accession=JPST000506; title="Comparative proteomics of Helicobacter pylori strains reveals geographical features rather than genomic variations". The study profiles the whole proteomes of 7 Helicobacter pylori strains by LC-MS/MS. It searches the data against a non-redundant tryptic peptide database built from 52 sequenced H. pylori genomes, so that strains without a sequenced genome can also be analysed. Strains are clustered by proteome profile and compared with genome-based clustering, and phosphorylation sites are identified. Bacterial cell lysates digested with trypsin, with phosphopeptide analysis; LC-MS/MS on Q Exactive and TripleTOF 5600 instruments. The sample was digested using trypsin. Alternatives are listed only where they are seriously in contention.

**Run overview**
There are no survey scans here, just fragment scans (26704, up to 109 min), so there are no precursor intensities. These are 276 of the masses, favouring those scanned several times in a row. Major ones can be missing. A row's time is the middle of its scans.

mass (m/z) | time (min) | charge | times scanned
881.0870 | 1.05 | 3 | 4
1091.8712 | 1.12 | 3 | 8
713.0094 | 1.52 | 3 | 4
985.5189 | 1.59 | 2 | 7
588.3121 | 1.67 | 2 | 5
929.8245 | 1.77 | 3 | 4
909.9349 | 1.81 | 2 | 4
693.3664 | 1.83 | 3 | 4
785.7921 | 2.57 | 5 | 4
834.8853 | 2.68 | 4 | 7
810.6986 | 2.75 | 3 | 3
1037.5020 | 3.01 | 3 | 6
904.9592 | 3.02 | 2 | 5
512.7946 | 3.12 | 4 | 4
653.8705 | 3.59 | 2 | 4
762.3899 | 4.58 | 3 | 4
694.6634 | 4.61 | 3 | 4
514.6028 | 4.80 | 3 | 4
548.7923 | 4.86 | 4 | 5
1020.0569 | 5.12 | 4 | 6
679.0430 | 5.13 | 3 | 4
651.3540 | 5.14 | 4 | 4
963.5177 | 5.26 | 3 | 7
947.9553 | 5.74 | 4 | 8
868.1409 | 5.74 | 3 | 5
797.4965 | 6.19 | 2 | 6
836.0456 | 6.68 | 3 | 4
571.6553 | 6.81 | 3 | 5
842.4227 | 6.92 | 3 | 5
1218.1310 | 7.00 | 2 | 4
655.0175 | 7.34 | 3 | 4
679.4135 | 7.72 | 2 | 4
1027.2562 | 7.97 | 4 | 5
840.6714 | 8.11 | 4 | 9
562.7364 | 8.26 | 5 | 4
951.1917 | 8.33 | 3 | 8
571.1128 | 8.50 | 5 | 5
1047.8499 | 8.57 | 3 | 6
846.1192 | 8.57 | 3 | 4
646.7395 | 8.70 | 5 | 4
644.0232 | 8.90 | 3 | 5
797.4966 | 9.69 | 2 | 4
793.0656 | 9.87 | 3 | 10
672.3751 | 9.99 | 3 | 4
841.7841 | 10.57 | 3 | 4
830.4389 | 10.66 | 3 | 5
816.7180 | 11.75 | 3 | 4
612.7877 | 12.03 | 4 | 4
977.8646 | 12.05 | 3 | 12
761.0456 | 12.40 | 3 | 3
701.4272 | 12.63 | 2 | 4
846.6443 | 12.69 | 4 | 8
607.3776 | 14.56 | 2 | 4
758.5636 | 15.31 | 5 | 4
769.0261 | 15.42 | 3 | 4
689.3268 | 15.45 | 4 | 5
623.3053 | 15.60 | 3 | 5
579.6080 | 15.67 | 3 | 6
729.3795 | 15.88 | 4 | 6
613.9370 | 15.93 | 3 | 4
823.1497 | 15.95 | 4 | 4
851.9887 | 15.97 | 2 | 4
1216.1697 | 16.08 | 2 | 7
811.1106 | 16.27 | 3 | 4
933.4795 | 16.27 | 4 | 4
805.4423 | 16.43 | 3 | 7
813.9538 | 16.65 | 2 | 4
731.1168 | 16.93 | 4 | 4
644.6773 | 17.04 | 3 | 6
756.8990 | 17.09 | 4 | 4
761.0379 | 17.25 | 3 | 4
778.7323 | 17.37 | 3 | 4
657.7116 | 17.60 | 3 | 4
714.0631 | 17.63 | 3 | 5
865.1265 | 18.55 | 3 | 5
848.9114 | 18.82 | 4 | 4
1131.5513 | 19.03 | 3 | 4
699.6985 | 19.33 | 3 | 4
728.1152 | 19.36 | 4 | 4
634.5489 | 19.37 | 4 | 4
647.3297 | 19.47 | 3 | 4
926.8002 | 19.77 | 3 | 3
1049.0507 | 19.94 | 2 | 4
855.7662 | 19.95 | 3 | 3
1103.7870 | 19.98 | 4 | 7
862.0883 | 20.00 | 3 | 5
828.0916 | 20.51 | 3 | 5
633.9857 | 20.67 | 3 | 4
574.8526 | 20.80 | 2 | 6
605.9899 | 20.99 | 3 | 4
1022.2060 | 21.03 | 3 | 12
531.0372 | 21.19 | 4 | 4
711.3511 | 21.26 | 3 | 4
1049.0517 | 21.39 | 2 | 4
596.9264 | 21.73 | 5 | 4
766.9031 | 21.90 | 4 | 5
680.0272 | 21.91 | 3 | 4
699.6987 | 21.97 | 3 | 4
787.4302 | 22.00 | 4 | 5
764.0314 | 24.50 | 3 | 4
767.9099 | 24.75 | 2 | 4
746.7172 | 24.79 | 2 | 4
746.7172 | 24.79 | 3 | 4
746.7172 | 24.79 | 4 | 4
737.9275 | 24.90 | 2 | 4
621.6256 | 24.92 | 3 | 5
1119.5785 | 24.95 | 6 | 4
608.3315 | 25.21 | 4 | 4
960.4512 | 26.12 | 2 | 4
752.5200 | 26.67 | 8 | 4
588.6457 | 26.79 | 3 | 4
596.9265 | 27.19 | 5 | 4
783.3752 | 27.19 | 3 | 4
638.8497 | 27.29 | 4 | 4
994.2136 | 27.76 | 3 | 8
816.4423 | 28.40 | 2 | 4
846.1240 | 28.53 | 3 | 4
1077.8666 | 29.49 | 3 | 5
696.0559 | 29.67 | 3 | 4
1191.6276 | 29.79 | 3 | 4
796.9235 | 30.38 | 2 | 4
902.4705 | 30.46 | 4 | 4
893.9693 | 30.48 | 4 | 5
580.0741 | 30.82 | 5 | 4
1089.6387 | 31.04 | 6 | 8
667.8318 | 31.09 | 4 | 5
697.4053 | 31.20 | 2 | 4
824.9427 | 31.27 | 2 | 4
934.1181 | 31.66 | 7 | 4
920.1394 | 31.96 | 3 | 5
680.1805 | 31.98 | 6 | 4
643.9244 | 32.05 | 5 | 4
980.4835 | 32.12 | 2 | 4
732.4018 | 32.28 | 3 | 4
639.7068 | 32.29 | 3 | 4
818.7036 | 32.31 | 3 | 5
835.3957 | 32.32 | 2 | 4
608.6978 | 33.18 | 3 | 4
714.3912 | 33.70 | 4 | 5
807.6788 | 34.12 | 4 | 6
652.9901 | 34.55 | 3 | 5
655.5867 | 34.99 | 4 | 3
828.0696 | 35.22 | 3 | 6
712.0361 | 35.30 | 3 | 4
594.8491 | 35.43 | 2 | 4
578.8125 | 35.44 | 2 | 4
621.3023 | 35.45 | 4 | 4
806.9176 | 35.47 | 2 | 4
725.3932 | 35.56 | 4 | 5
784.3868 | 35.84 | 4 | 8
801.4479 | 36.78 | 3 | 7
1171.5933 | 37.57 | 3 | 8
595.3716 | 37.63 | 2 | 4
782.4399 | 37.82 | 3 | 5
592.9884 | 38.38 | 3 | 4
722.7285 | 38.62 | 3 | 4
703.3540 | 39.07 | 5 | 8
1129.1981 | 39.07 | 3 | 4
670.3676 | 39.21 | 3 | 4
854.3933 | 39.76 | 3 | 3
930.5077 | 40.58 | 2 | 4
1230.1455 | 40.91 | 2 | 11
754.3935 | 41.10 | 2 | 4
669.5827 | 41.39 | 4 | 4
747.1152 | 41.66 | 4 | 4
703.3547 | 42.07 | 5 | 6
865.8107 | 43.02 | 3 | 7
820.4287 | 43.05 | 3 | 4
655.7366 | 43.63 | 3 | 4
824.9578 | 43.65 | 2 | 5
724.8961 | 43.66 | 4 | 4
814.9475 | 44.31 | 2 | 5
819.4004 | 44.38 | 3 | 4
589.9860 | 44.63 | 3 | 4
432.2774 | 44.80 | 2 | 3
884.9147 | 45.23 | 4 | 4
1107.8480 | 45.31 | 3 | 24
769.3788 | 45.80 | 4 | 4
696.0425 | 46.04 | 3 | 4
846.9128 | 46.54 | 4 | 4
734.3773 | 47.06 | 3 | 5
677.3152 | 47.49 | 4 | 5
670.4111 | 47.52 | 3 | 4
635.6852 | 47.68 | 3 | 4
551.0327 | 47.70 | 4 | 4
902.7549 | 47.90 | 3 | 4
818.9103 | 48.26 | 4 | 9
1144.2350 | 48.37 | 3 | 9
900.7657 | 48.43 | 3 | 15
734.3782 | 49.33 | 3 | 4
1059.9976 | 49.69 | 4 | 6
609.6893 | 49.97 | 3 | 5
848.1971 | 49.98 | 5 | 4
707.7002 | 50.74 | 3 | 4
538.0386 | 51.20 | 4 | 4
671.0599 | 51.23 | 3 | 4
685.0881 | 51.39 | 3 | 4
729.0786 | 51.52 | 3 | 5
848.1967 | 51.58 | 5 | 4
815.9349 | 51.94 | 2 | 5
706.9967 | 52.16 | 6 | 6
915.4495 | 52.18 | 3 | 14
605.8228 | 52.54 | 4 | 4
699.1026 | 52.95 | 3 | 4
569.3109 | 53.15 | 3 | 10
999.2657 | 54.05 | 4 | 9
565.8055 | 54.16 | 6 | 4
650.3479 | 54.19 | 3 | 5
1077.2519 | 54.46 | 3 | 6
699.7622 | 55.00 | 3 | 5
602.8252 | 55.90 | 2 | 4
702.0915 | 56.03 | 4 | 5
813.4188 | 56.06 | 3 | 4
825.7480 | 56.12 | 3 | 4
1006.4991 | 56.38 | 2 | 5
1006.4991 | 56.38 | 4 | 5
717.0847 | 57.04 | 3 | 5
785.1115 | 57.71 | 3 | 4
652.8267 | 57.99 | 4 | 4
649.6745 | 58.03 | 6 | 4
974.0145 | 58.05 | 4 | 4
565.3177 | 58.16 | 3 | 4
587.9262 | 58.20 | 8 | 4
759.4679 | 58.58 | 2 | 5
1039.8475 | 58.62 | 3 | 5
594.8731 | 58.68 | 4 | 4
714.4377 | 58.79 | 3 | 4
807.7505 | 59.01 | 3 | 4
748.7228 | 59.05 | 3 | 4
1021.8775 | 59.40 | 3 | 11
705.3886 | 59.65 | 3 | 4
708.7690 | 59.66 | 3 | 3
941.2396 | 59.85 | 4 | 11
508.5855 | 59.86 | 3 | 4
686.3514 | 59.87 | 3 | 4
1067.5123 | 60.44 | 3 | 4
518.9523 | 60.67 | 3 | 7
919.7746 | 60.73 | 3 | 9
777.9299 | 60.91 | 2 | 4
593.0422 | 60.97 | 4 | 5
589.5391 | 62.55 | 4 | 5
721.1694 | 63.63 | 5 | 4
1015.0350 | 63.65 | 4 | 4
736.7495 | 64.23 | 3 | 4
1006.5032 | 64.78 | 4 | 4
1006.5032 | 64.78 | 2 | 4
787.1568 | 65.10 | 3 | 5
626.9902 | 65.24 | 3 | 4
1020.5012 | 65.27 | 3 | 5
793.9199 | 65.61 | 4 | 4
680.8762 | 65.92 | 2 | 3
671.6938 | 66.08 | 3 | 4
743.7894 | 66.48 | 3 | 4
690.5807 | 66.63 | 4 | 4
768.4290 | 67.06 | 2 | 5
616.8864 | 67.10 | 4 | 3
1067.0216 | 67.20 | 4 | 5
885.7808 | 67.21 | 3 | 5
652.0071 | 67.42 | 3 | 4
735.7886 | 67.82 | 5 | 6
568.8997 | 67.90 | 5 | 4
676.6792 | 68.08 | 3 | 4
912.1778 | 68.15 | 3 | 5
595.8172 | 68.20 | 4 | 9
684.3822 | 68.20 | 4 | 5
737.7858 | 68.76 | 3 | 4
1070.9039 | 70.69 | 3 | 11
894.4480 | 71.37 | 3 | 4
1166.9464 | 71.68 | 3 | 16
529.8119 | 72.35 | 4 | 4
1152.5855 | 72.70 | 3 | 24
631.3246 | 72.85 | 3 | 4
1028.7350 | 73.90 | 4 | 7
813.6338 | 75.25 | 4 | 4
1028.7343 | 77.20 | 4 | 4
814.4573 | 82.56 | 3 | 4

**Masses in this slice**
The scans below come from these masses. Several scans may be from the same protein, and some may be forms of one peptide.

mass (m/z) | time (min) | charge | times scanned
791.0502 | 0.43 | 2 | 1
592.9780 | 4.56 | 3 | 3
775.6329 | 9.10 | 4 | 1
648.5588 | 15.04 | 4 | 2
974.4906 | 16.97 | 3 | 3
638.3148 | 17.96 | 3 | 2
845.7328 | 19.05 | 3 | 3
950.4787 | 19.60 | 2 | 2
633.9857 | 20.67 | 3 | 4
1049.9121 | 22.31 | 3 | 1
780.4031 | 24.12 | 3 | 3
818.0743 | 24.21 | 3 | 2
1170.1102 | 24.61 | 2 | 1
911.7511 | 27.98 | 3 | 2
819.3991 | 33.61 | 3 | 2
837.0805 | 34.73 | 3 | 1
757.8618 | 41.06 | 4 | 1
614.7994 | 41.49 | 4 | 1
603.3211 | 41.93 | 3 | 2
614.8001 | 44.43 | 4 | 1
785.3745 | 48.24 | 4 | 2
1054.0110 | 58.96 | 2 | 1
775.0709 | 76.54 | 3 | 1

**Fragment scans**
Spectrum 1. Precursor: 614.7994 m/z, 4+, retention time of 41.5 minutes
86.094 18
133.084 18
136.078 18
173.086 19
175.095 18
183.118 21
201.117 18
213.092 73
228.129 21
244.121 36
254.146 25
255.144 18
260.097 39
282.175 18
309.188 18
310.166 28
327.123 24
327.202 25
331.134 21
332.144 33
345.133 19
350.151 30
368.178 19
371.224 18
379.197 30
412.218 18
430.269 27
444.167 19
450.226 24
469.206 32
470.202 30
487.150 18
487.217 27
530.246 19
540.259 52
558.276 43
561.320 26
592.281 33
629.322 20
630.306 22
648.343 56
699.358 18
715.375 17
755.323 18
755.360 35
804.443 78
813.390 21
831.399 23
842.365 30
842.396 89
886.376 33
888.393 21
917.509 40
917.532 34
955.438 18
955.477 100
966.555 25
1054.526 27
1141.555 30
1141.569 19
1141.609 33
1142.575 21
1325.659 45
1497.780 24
Peak assignments: y2 +HH[Carbamidomethyl] = 350.151, y4 +LE = 592.281, y5 +Y = 755.360, y6 +S = 842.365, y7 +I = 955.477, y8 +V = 1054.526, y9 +S = 1141.569, y11 +AL = 1325.659, y13 +TA = 1497.780, b3 +QVV = 327.202, b5 +C[Carbamidomethyl]A = 558.276, b9 = 888.393, y2-18 = 332.144, b3-18 = 309.188, b4-17 = 470.202, b5-18 = 540.259, imm. L/I = 86.094, imm. Y = 136.078, y9 isotope = 1142.575
Putative peptide: QVVC[Carbamidomethyl]AASDGATAALSVISYLEHH[Carbamidomethyl]
Estimated confidence: tentative, 45%
Also possible: QVVC[Carbamidomethyl]AASDGATAALSVISYLEH[Carbamidomethyl]H (doubtful, 25%)
From: Thioredoxin reductase (trxB, P56431), if the peptide is right

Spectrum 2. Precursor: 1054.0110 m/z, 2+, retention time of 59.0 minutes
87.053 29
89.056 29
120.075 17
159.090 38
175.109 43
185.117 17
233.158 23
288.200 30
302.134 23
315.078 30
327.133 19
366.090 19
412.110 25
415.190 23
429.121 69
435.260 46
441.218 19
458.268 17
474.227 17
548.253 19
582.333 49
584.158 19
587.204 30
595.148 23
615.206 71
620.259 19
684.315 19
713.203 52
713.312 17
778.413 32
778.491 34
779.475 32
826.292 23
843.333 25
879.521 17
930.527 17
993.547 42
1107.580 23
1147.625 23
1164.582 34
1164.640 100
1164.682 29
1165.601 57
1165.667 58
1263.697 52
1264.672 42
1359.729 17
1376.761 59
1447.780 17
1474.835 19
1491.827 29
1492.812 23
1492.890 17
Peak assignments: y2 +IR = 288.200, y4 +FF = 582.333, y7 +TPV = 879.521, y8 +N = 993.547, y9 +N = 1107.580, y11 +VG = 1263.697, y12 +L = 1376.761, y12-17 = 1359.729, imm. W = 159.090
Putative peptide: EEGNWDLVGNNTPVFFIR
Estimated confidence: leaning, 80%
Also possible: none found
From: Catalase (katA, P77872), if the peptide is right

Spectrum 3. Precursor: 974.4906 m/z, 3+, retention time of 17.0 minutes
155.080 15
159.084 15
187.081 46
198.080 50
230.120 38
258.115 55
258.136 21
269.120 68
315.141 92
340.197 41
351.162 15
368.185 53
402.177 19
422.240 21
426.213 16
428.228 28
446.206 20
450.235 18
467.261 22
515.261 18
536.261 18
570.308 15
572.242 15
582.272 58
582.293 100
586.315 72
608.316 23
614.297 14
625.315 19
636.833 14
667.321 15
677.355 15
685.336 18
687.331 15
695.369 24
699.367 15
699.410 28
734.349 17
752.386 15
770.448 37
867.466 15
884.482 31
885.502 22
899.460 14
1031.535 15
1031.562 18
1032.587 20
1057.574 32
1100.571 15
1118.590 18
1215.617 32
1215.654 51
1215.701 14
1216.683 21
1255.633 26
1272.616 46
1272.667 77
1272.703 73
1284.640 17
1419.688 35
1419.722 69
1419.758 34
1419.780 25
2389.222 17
Peak assignments: none
Putative peptide: no peptide assigned

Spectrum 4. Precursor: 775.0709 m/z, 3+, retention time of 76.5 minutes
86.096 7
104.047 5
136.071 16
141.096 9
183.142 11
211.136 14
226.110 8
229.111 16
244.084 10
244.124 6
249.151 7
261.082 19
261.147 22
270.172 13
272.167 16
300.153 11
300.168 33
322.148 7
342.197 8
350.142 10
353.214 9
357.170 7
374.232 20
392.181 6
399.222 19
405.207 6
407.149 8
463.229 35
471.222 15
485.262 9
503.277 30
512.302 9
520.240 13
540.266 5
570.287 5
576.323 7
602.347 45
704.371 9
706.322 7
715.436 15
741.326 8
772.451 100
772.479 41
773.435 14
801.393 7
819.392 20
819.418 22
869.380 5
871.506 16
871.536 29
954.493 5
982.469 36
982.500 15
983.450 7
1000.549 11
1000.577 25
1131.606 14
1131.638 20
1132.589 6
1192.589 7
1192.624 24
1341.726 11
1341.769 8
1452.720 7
Peak assignments: y3 +LNK = 374.232, y4 +E = 503.277, y5 +V = 602.347, y6 +I = 715.436, y7 +G = 772.451, y8 +V = 871.536, y9 +E = 1000.577, y10 +M = 1131.606, y12 +PL = 1341.726, b2 +IW = 300.168, b3 +Y = 463.229, b4 +L = 576.323, b5 +Q = 704.371, b6 +D = 819.392, b7 +Y = 982.469, b9 +PL = 1192.589, y2-17 = 244.124, y4-18 = 485.262, b6-18 = 801.393, EVGI internal = 399.222, YLQ internal = 405.207, PLME internal = 471.222, YLQD internal = 520.240, imm. L/I = 86.096
Putative peptide: IWYLQDYPLMEVGIVELNK
Estimated confidence: confident, 99%
Also possible: none found
From: Catalase (katA, P77872)

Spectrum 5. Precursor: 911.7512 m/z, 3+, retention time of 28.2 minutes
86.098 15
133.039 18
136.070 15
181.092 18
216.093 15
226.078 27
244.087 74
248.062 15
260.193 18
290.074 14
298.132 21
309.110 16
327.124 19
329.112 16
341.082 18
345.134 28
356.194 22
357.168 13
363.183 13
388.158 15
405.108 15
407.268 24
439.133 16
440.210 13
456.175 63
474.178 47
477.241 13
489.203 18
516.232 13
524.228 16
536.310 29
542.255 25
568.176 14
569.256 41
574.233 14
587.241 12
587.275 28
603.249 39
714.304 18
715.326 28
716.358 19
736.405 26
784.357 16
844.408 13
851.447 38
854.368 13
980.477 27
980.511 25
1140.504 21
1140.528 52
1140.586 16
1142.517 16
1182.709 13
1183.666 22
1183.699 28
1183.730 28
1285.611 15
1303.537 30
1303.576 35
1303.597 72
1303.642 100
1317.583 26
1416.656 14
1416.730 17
Peak assignments: y2 +LK = 260.193, y3 +F = 407.268, y4 +E = 536.310, y7 +DSL = 851.447, y8 +E = 980.477, y9 +C[Carbamidomethyl] = 1140.528, y10 +Y = 1303.597, y11 +I = 1416.656, b3 +ETN = 345.134, b4 +E = 474.178, b5 +I = 587.275, b6 +Q = 715.326, b11 = 1317.583, b3-18 = 327.124, b4-18 = 456.175, b5-18 = 569.256, b7-18 = 784.357, LNQ internal = 356.194, C[Carbamidomethyl]ED internal = 405.108, imm. L/I = 86.098
Putative peptide: ETNEIQSC[Carbamidomethyl]LNQIYC[Carbamidomethyl]EDSLEFLK
Estimated confidence: confident, 99%
Also possible: none found
From: Methyltransferase (B0X64_03090, A0A2A6XCS9)

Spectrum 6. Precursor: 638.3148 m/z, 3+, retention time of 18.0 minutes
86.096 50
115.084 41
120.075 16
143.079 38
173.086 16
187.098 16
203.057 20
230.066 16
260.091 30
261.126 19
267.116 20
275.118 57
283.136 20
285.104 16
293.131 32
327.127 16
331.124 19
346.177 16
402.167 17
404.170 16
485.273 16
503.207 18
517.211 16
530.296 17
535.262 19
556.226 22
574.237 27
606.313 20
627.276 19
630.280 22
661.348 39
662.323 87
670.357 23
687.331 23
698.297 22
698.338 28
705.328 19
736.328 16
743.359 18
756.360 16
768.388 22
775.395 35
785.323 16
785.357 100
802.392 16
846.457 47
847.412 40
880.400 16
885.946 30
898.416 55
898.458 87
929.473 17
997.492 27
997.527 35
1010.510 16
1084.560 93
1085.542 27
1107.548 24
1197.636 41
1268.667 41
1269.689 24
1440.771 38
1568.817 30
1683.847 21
Peak assignments: y2 +HH = 293.131, y4 +LE = 535.262, y5 +Y = 698.338, y6 +S = 785.357, y7 +I = 898.458, y8 +V = 997.527, y9 +S = 1084.560, y10 +L = 1197.636, y11 +A = 1268.667, y12^2 +A = 670.357, y13 +T = 1440.771, y15 +GA = 1568.817, y16 +D = 1683.847, y17^2 +S = 885.946, b2 +AA = 143.079, b5 +SDG = 402.167, b7 +AT = 574.237, y3-18 = 404.170, y12-18^2 = 661.348, b4-18 = 327.127, b7-18 = 556.226, b8-18 = 627.276, b9-18 = 698.297, b11-18 = 898.416, b12-18 = 997.492, a2 = 115.084, SDG internal = 260.091, imm. L/I = 86.096
Putative peptide: AASDGATAALSVISYLEHH
Estimated confidence: confident, 99%
Also possible: none found
From: Thioredoxin reductase (trxB, P56431)

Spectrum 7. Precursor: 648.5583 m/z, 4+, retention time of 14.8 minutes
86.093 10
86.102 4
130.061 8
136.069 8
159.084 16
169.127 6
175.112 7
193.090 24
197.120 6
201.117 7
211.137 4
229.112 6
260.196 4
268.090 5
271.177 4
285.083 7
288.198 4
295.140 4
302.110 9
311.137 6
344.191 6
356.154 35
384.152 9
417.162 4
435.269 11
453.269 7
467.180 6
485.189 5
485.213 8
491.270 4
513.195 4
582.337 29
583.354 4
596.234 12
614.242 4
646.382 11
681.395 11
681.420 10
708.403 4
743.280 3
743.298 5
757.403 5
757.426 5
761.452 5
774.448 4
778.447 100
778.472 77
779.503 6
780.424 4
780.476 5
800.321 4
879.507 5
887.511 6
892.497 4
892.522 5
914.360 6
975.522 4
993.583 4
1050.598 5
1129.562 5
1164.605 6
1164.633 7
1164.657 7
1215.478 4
Peak assignments: y2 +IR = 288.198, y3 +F = 435.269, y4 +F = 582.337, y5 +V = 681.420, y6 +P = 778.472, y7 +T = 879.507, y10 +GNN = 1164.605, b2 +[Carbamidomethyl]-YY = 384.152, b3 +T = 485.213, b4 +E = 614.242, b5 +E = 743.280, b6 +G = 800.321, b7 +N = 914.360, b9 +WD = 1215.478, y2-17 = 271.177, y8-18 = 975.522, b4-18 = 596.234, a2 = 356.154, TEEG internal = 417.162
Putative peptide: [Carbamidomethyl]-YYTEEGNWDLVGNNTPVFFIR
Estimated confidence: leaning, 70%
Also possible: none found
From: Catalase (katA, P77872), if the peptide is right

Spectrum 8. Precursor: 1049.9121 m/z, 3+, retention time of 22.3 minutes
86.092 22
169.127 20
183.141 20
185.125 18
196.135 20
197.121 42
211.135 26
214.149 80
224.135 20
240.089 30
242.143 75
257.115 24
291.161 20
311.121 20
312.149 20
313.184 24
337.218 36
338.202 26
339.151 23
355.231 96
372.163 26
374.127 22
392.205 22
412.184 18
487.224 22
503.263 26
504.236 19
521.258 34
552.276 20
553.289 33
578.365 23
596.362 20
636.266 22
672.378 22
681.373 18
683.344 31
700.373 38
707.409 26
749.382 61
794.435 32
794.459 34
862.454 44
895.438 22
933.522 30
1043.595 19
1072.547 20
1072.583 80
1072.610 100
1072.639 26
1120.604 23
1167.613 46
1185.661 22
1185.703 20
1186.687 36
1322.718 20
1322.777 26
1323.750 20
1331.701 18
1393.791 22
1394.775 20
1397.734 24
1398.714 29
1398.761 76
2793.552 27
Peak assignments: y3 +SGK = 291.161, y5 +ET = 521.258, y7 +LD = 749.382, y8 +I = 862.454, y10 +PI = 1072.583, y11 +L = 1185.661, y12 +H = 1322.718, y13 +A = 1393.791, y17^2 = 933.522, b3 +QIL = 355.231, y5-17 = 504.236, y22-18^2 = 1167.613, y25-18^2 = 1331.701, b2-18 = 224.135, b3-18 = 337.218, b3-17 = 338.202, b5-18 = 578.365, b6-18 = 707.409, YAH internal = 372.163, GSND internal = 374.127, PIVYAH internal = 681.373
Putative peptide: QILIQEALGSNDPIVYAHLPIILDETSGK
Estimated confidence: leaning, 65%
Also possible: QILIQEALGSNNPIVYAHLPIILDETSGK at M+1 (doubtful, 10%); QILIQQALGSNDPIVYAHLPIILDETSGK at M+1 (doubtful, 10%)
From: Glutamate--tRNA ligase (gltX, A0AAE7P983) (or a close relative), if the peptide is right

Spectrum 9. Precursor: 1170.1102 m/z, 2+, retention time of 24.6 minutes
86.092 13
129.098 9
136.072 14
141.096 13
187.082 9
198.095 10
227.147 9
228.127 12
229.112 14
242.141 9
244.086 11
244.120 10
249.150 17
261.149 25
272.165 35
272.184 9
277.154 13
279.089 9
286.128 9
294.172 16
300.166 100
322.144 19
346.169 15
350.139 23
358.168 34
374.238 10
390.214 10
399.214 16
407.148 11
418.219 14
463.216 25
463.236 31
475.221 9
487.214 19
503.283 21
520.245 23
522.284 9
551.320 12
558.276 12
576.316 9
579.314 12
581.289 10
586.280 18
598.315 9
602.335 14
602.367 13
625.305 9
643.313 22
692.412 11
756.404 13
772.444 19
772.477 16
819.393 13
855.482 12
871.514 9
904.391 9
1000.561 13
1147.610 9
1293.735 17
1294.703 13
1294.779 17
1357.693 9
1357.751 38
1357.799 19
Compared with scan 4, the neutral mass is about 16.01 Da heavier. The peaks in common include scan 4's b2, b3, b4, b6, y3, y4, y7 and y9. Moved by the same mass: that scan's y10 to 1147.610, y12 to 1357.751.
Peak assignments: y3 +LNK = 374.238, y4 +E = 503.283, y7 +GIV = 772.444, y8 +V = 871.514, y9 +E = 1000.561, y10 +M[Oxidation] = 1147.610, y12 +PL = 1357.751, b2 +IW = 300.166, b3 +Y = 463.236, b4 +L = 576.316, b6 +QD = 819.393, y12-64 = 1293.735, imm. Y = 136.072
Putative peptide: IWYLQDYPLM[Oxidation]EVGIVELNK
Estimated confidence: confident, 99%
Also possible: none found
From: Catalase (katA, P77872)

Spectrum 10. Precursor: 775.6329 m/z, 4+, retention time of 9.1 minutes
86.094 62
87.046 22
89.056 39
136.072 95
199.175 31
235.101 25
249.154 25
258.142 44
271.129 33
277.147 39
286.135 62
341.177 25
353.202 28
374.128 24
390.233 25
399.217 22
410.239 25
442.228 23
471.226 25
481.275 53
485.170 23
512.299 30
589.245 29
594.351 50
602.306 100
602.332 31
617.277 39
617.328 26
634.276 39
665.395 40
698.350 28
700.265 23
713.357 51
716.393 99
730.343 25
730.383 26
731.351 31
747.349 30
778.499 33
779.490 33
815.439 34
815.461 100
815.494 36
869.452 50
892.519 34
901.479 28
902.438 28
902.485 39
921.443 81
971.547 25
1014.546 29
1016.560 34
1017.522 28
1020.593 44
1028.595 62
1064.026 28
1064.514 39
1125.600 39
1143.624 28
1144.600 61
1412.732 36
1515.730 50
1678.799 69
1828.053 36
Peak assignments: y3 +KDK = 390.233, y5 +PD = 602.306, y6 +E = 731.351, y8 +GI = 901.479, y9 +L = 1014.546, y14 = 1515.730, y15 +Y = 1678.799, y16^2 +Y = 921.443, y20^3 = 747.349, b5 = 471.226, b6 +Y = 634.276, y6-18 = 713.357, y8-18^2 = 442.228, y10-17 = 1125.600, b7-17 = 730.343, SGND internal = 374.128, imm. L/I = 86.094
Putative peptide: GNVEAYILLGDIYYSGNDQLGIEPDKDK
Estimated confidence: tentative, 45%
Also possible: GNVEAYIILGDIYYSGNDQLGIEPDKDK (tentative, 45%)
From: beta-lactamase (hp1117, A5JGJ1)

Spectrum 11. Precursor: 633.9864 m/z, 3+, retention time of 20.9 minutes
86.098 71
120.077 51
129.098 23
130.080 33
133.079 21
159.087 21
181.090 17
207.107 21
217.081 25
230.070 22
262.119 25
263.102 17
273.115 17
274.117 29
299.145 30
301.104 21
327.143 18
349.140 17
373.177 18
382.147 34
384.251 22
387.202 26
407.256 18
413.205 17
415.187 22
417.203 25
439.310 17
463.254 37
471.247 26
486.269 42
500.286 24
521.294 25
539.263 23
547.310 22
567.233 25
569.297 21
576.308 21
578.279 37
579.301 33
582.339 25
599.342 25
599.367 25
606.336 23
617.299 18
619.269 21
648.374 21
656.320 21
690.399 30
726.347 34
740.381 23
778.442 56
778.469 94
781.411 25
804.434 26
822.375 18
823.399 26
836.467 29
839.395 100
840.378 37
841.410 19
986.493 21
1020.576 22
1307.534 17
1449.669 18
Peak assignments: y4 = 463.254, y5 +D = 578.279, y7 +NF = 839.395, b2 +LC[Carbamidomethyl] = 274.117, b3 +L = 387.202, b4 +L = 500.286, b5 +V = 599.367, y7-17 = 822.375, imm. L/I = 86.098
Putative peptide: LC[Carbamidomethyl]LLVLDSFNFDTQSK
Estimated confidence: fairly confident, 90%
Also possible: none found
From: Type IV secretion system apparatus protein CagM (cagM, A0AB37UXI4)

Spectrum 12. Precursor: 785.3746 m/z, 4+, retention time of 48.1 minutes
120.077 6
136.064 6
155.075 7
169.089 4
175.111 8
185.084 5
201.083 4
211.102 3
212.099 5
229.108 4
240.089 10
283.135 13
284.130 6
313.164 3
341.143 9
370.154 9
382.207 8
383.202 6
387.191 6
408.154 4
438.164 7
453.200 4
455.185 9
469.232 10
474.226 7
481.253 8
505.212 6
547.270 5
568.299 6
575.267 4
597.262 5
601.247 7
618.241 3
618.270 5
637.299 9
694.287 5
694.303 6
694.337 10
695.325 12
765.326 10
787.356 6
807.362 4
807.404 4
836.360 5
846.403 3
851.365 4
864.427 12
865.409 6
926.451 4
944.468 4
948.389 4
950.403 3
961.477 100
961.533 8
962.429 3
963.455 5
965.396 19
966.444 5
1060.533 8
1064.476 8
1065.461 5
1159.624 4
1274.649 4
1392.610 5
Peak assignments: y4 = 474.226, y5 +Y = 637.299, y6 +G = 694.303, y7 +I = 807.404, y8 +G = 864.427, y9 +P = 961.477, y10 +V = 1060.533, y11 +V = 1159.624, b2 +NP = 212.099, b3 +E = 341.143, b4 +N = 455.185, b5 +Y = 618.241, b6 +F = 765.326, b7 +A = 836.360, b8 +E = 965.396, b9 +V = 1064.476, b12 +EQA = 1392.610, y4-17^2 = 229.108, y8-18 = 846.403, b4-17 = 438.164, b8-17 = 948.389, PANV internal = 382.207
Putative peptide: NPENYFAEVEQAAFSPANVVPGIGYSPDR
Estimated confidence: tentative, 55%
Also possible: NPENYFAEVEQAAFAPSNVVPGIGYSPDR (tentative, 40%)
From: Catalase (katA, P77872), if the peptide is right

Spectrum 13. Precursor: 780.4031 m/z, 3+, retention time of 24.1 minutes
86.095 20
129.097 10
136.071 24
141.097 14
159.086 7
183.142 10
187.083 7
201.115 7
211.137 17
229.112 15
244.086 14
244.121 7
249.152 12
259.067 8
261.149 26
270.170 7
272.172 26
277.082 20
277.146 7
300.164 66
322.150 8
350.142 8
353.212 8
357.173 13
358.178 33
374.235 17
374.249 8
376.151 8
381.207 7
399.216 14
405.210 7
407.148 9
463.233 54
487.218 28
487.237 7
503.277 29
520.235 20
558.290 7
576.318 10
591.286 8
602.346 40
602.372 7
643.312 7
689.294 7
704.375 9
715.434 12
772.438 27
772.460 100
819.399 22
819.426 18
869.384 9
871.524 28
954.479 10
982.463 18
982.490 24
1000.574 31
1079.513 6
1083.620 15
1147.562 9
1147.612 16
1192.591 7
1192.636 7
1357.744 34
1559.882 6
Same neutral mass as scan 9, in a different charge state and at about the same time. The peaks in common include scan 9's b6, y3, y4, y7, y8, y9, y10 and y12.
Peak assignments: y3 +LNK = 374.235, y4 +E = 503.277, y5 +V = 602.346, y6 +I = 715.434, y7 +G = 772.460, y8 +V = 871.524, y9 +E = 1000.574, y10 +M[Oxidation] = 1147.612, y12 +PL = 1357.744, b3 +IWY = 463.233, b4 +L = 576.318, b5 +Q = 704.375, b6 +D = 819.399, b7 +Y = 982.463, b8 +P = 1079.513, b9 +L = 1192.591, a2 = 272.172, LQD internal = 357.173, PLM[Oxidation] internal = 358.178, DYP internal = 376.151, YLQ internal = 405.210, PLM[Oxidation]E internal = 487.218, YLQD internal = 520.235, PLM[Oxidation]EVG internal = 643.312, imm. L/I = 86.095
Putative peptide: IWYLQDYPLM[Oxidation]EVGIVELNK
Estimated confidence: confident, 99%
Also possible: none found
From: Catalase (katA, P77872)

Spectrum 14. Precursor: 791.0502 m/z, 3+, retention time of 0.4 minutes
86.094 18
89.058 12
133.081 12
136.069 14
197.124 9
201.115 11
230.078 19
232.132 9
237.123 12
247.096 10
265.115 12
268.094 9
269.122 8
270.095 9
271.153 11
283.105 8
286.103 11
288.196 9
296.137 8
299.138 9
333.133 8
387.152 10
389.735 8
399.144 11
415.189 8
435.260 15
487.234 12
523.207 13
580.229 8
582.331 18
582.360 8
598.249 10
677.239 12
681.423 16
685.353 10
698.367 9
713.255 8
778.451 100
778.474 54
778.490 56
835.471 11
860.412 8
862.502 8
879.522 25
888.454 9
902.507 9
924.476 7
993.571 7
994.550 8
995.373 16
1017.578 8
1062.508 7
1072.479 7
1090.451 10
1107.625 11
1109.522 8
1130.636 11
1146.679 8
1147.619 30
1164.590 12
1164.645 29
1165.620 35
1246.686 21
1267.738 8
Peak assignments: y4 = 582.331, y6 +PV = 778.451, y6^2 = 389.735, y7 +T = 879.522, y8 +N = 993.571, b2 +YT = 265.115, b4 +EE = 523.207, b5 +G = 580.229, b8 +NWD = 995.373, b6-17 = 677.239, b9-18 = 1090.451, a2 = 237.123, imm. L/I = 86.094
Putative peptide: YTEEGNWDLVGNNTPVFFIR
Estimated confidence: fairly confident, 90%
Also possible: none found
From: Catalase (katA, P77872)

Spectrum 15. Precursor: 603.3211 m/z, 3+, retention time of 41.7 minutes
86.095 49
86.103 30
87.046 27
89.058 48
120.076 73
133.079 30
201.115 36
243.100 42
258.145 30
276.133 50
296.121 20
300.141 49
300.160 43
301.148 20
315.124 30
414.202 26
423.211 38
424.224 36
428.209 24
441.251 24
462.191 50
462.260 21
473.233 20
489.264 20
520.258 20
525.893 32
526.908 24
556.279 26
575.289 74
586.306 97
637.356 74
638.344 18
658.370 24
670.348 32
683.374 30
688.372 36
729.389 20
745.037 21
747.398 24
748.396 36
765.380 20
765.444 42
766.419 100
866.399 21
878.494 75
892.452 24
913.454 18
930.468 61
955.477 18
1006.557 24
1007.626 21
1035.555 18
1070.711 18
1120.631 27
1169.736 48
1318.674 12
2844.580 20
Peak assignments: y5 = 637.356, y7 +IQ = 878.494, y8 +Q = 1006.557, b2 +FQ = 276.133, b4 +DA = 462.191, b5 +L = 575.289, b6 +I = 688.372, b8 +NQ = 930.468, y2-18 = 258.145, y6-18 = 747.398, y6-17 = 748.396, b6-18 = 670.348, b8-17 = 913.454, imm. L/I = 86.095
Putative peptide: FQDALINQIQTIFEK
Estimated confidence: confident, 99%
Also possible: none found
From: Neuraminyllactose-binding hemagglutinin (BB468_07300, A0AB36S200)

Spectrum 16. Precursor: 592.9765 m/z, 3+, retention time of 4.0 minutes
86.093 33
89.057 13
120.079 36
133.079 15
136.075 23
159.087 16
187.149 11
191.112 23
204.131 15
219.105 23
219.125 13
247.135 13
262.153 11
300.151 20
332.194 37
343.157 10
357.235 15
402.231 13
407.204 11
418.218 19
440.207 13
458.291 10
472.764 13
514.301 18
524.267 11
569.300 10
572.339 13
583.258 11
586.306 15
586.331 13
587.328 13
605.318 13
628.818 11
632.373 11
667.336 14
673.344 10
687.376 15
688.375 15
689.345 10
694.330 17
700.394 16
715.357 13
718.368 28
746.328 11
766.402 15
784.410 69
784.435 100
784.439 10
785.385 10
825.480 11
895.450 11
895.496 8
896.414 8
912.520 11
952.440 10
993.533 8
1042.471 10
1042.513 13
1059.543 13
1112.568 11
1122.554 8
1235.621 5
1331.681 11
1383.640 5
Peak assignments: y4 = 458.291, y5 +N = 572.339, y6 +D = 687.376, y7 +P = 784.410, y9 +FQ = 1059.543, y14^3 = 569.300, b3 +AFI = 332.194, b8 = 993.533, y7-18 = 766.402, y8-17 = 895.450, y9-17 = 1042.513, b6-18 = 700.394, imm. F = 120.079
Putative peptide: AFILWSFQPDNTPLK
Estimated confidence: fairly confident, 90%
Also possible: none found
From: Cyclic dehypoxanthine futalosine synthase (mqnC, A0A7K1P227)

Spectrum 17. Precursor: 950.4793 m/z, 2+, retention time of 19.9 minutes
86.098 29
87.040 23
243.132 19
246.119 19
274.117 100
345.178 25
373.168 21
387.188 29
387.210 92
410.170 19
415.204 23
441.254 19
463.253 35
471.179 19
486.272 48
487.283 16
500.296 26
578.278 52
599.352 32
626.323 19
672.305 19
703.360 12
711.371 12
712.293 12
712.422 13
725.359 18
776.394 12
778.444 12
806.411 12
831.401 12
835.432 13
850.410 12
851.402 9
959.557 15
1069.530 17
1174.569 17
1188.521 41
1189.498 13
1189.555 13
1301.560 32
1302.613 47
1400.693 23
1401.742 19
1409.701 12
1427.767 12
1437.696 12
The same neutral mass as scan 11, in a different charge state. Recurring here: scan 11's b2, b3, b4, y4 and y5.
Peak assignments: y4 = 463.253, y5 +D = 578.278, y6 +F = 725.359, y10 = 1188.521, y12 +VL = 1400.693, b2 +LC[Carbamidomethyl] = 274.117, b3 +L = 387.210, b4 +L = 500.296, b5 +V = 599.352, b12 = 1437.696, y3-17 = 345.178, imm. L/I = 86.098
Putative peptide: LC[Carbamidomethyl]LLVLDSFNFDTQSK
Estimated confidence: confident, 99%
Also possible: none found
From: Type IV secretion system apparatus protein CagM (cagM, A0AB37UXI4)

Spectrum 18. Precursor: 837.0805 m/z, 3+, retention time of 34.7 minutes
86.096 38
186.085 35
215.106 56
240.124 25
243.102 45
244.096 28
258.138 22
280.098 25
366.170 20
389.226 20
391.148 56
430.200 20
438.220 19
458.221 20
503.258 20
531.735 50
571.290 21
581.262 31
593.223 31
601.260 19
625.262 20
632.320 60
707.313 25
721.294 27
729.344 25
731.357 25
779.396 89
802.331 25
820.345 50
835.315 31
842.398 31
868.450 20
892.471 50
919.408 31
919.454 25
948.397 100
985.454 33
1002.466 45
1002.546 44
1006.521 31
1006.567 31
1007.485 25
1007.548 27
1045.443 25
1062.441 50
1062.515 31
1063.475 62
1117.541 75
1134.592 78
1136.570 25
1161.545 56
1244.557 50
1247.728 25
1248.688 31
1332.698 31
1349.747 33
Peak assignments: y5 = 632.320, y6 +F = 779.396, y7 +I = 892.471, y8 +N = 1006.521, y9 +Q = 1134.592, b2 +NA = 186.085, b9 = 1062.441, b9^2 = 531.735, b10 +V = 1161.545, b10^2 = 581.262, b19^2 = 1117.541, b9-17 = 1045.443, b11-18 = 1244.557, QNIF internal = 503.258, imm. L/I = 86.096
Putative peptide: NAPH[Carbamidomethyl]NEDLNVTLQNIFNEIEK
Estimated confidence: doubtful, 20%
Also possible: NAPHNE[Carbamidomethyl]DLNVTLQNIFNEIEK (doubtful, 5%); NAPHNED[Carbamidomethyl]LNVTLQNIFNEIEK (doubtful, 5%)
From: a variant or close relative of site-specific DNA-methyltransferase (adenine-specific) (F7218_06880, A0A7K1P1S2), if the peptide is right

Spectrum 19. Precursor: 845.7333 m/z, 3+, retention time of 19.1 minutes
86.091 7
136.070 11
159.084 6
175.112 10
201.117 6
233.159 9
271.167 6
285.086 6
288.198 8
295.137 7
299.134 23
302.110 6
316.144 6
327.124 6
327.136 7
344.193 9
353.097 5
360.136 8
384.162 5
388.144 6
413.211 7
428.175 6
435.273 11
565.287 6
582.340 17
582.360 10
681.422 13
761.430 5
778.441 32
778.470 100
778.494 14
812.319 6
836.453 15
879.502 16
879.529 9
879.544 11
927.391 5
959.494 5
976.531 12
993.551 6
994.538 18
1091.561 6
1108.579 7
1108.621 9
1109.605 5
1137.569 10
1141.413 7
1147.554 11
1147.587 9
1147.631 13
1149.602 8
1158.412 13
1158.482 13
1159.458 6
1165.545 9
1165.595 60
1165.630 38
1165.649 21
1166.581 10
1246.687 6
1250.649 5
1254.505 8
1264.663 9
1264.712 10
Peak assignments: y2 +IR = 288.198, y3 +F = 435.273, y4 +F = 582.340, y5 +V = 681.422, y6 +P = 778.470, y7 +T = 879.502, y8 +N[Deamidated] = 994.538, y9 +N = 1108.579, y10 +G = 1165.595, y11 +V = 1264.663, b2 +YY = 327.136, b3 +T = 428.175, y6-17 = 761.430, y8-18 = 976.531, y9-17 = 1091.561, y10-18 = 1147.587, b9-17 = 1141.413, b10-17 = 1254.505, a2 = 299.134, GNN[Deamidated]T internal = 388.144
Putative peptide: YYTEEGNWDLVGNN[Deamidated]TPVFFIR
Estimated confidence: tentative, 55%
Also possible: YYTEEGNWDLVGN[Deamidated]NTPVFFIR (tentative, 40%)
From: Catalase (katA, P77872)

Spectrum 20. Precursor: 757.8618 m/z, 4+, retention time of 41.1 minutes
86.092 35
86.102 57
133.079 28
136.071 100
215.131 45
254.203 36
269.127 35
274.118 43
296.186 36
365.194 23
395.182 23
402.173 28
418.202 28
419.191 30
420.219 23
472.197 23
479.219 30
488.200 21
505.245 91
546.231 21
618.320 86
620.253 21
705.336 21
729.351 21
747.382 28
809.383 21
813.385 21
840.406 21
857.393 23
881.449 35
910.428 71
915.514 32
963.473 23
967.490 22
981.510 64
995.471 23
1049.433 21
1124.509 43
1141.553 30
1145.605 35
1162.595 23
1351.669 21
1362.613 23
Peak assignments: y4 = 418.202, y5 +S = 505.245, y6 +L = 618.320, y8 +YE = 910.428, b2 +LC[Carbamidomethyl] = 274.118, b18^2 = 1141.553, y7-18 = 729.351, LNH internal = 365.194
Putative peptide: LC[Carbamidomethyl]LEEVC[Carbamidomethyl]LNHELLNFYAYELSGGER
Estimated confidence: fairly confident, 90%
Also possible: none found
From: ABC transporter ATP-binding protein (F7218_00745, A0A7K1NYK4)

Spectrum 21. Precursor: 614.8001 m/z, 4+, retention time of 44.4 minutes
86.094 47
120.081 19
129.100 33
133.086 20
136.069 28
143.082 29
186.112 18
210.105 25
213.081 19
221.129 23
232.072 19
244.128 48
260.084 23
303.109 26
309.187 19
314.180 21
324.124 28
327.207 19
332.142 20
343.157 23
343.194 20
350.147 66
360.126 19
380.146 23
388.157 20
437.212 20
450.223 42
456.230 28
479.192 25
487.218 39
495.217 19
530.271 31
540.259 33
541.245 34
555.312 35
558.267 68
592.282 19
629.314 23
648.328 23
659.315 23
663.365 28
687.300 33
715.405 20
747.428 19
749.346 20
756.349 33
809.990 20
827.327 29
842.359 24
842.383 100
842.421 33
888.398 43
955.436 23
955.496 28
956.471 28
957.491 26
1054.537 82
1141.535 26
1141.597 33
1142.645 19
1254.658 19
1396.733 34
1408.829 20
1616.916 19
Peak assignments: y3 +EHH[Carbamidomethyl] = 479.192, y4 +L = 592.282, y6 +SY = 842.383, y8 +VI = 1054.537, y10 +LS = 1254.658, y12 +AA = 1396.733, b3 +QVV = 327.207, b5 +C[Carbamidomethyl]A = 558.267, b6 +A = 629.314, b9 +SDG = 888.398, b3-18 = 309.187, b5-18 = 540.259, b5-17 = 541.245, imm. L/I = 86.094
Putative peptide: QVVC[Carbamidomethyl]AASDGATAALSVISYLEHH[Carbamidomethyl]
Estimated confidence: doubtful, 25%
Also possible: QVVC[Carbamidomethyl]AASDGATAALSVISYLEH[Carbamidomethyl]H (doubtful, 15%)
From: Thioredoxin reductase (trxB, P56431), if the peptide is right

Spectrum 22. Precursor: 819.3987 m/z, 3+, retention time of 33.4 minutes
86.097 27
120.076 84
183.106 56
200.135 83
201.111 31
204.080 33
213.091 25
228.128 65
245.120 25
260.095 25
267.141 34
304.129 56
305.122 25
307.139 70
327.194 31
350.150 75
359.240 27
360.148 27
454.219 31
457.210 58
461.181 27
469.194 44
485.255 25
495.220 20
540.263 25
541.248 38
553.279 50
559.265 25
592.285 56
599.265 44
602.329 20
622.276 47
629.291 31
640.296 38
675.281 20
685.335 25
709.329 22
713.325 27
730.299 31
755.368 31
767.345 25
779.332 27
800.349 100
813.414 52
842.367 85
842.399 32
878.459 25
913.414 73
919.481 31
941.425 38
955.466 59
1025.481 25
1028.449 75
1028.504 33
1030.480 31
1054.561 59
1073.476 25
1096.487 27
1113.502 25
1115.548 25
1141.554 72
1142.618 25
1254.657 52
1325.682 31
Peak assignments: y4 = 592.285, y6 +SY = 842.367, y7 +I = 955.466, y9 +SV = 1141.554, y10 +L = 1254.657, y11 +A = 1325.682, y15^2 = 813.414, y3-18 = 461.181, b5-18 = 540.263, b5-17 = 541.248, b10-18 = 941.425, b12-18 = 1113.502, imm. L/I = 86.097
Putative peptide: QVVC[Carbamidomethyl]AASDGATAALSVISYLEH[Carbamidomethyl]H
Estimated confidence: doubtful, 20%
Also possible: QVVC[Carbamidomethyl]AASDGATAALSVISYLEHH[Carbamidomethyl] (doubtful, 20%)
From: Thioredoxin reductase (trxB, P56431), if the peptide is right

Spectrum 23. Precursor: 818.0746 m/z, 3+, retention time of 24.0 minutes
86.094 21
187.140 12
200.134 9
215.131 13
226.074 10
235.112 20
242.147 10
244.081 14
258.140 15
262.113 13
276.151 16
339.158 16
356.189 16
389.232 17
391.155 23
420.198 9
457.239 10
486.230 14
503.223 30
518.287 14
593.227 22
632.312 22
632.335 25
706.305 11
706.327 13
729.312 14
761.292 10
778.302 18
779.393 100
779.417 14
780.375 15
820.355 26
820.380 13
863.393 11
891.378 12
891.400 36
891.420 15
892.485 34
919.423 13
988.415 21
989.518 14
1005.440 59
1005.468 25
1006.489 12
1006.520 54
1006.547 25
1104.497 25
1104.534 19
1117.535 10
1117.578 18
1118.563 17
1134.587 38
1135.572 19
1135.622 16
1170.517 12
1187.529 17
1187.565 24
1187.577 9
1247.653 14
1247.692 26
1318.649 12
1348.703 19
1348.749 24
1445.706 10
Peak assignments: y2 +EK = 276.151, y3 +I = 389.232, y4 +E = 518.287, y5 +N = 632.335, y6 +F = 779.393, y7 +I = 892.485, y8 +N = 1006.520, y9 +Q = 1134.587, y10 +L = 1247.653, y11 +T = 1348.703, b4 = 420.198, b7 +NED = 778.302, b8 +L = 891.400, b9 +N = 1005.440, b9^2 = 503.223, b10 +V = 1104.497, b12 +TL = 1318.649, y9-17 = 1117.535, b7-17 = 761.292, b9-17 = 988.415, b11-18 = 1187.529, TLQN internal = 457.239, PHNED internal = 593.227, imm. L/I = 86.094
Putative peptide: NAPHNEDLNVTLQNIFNEIEK
Estimated confidence: confident, 99%
Also possible: none found
From: a variant or close relative of site-specific DNA-methyltransferase (adenine-specific) (F7218_06880, A0A7K1P1S2)

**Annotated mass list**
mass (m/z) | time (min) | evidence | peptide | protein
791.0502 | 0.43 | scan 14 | YTEEGNWDLVGNNTPVFFIR | katA
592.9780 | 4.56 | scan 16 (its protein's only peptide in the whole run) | AFILWSFQPDNTPLK | mqnC (rests on one peptide)
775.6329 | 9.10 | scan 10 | GNVEAYILLGDIYYSGNDQLGIEPDKDK (I or L uncertain) | beta-lactamase (A5JGJ1)
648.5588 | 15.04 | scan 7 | [Carbamidomethyl]-YYTEEGNWDLVGNNTPVFFIR (uncertain) | katA, if the peptide is right
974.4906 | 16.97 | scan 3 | not assigned | -
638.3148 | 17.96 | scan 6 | AASDGATAALSVISYLEHH | trxB
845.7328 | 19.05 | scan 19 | YYTEEGNWDLVGNN[Deamidated]TPVFFIR (site uncertain) | katA
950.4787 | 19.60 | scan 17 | LC[Carbamidomethyl]LLVLDSFNFDTQSK | cagM
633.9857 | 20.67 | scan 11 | LC[Carbamidomethyl]LLVLDSFNFDTQSK | cagM
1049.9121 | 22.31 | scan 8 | QILIQEALGSNDPIVYAHLPIILDETSGK (uncertain) | gltX (or a close relative), if the peptide is right
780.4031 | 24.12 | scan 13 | IWYLQDYPLM[Oxidation]EVGIVELNK | katA
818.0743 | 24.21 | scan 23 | NAPHNEDLNVTLQNIFNEIEK | a variant or close relative of site-specific DNA-methyltransferase (adenine-specific) (A0A7K1P1S2)
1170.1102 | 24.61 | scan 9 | IWYLQDYPLM[Oxidation]EVGIVELNK | katA
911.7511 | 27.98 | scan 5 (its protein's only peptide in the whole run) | ETNEIQSC[Carbamidomethyl]LNQIYC[Carbamidomethyl]EDSLEFLK | Methyltransferase (A0A2A6XCS9) (rests on one peptide)
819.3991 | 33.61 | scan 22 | QVVC[Carbamidomethyl]AASDGATAALSVISYLEH[Carbamidomethyl]H (only a guess) | trxB, if the peptide is right
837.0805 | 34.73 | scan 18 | NAPH[Carbamidomethyl]NEDLNVTLQNIFNEIEK (only a guess) | a variant or close relative of site-specific DNA-methyltransferase (adenine-specific) (A0A7K1P1S2), if the peptide is right
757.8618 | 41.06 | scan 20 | LC[Carbamidomethyl]LEEVC[Carbamidomethyl]LNHELLNFYAYELSGGER | ABC transporter ATP-binding protein (A0A7K1NYK4)
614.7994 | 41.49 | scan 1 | QVVC[Carbamidomethyl]AASDGATAALSVISYLEHH[Carbamidomethyl] (only a guess) | trxB, if the peptide is right
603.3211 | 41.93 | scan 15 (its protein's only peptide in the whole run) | FQDALINQIQTIFEK | Neuraminyllactose-binding hemagglutinin (A0AB36S200) (rests on one peptide)
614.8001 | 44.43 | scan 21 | QVVC[Carbamidomethyl]AASDGATAALSVISYLEHH[Carbamidomethyl] (only a guess) | trxB, if the peptide is right
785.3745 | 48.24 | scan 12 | NPENYFAEVEQAAFSPANVVPGIGYSPDR (uncertain) | katA, if the peptide is right
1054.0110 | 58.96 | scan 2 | EEGNWDLVGNNTPVFFIR (uncertain) | katA, if the peptide is right
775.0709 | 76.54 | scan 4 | IWYLQDYPLMEVGIVELNK | katA

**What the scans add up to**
- Scans 4, 9, 13, 14 and 19: 3 peptides of Catalase (katA, P77872). These scans cover residues 117-137 and 283-301 of its 505 residues. Scans 2, 7 and 12 may belong here too.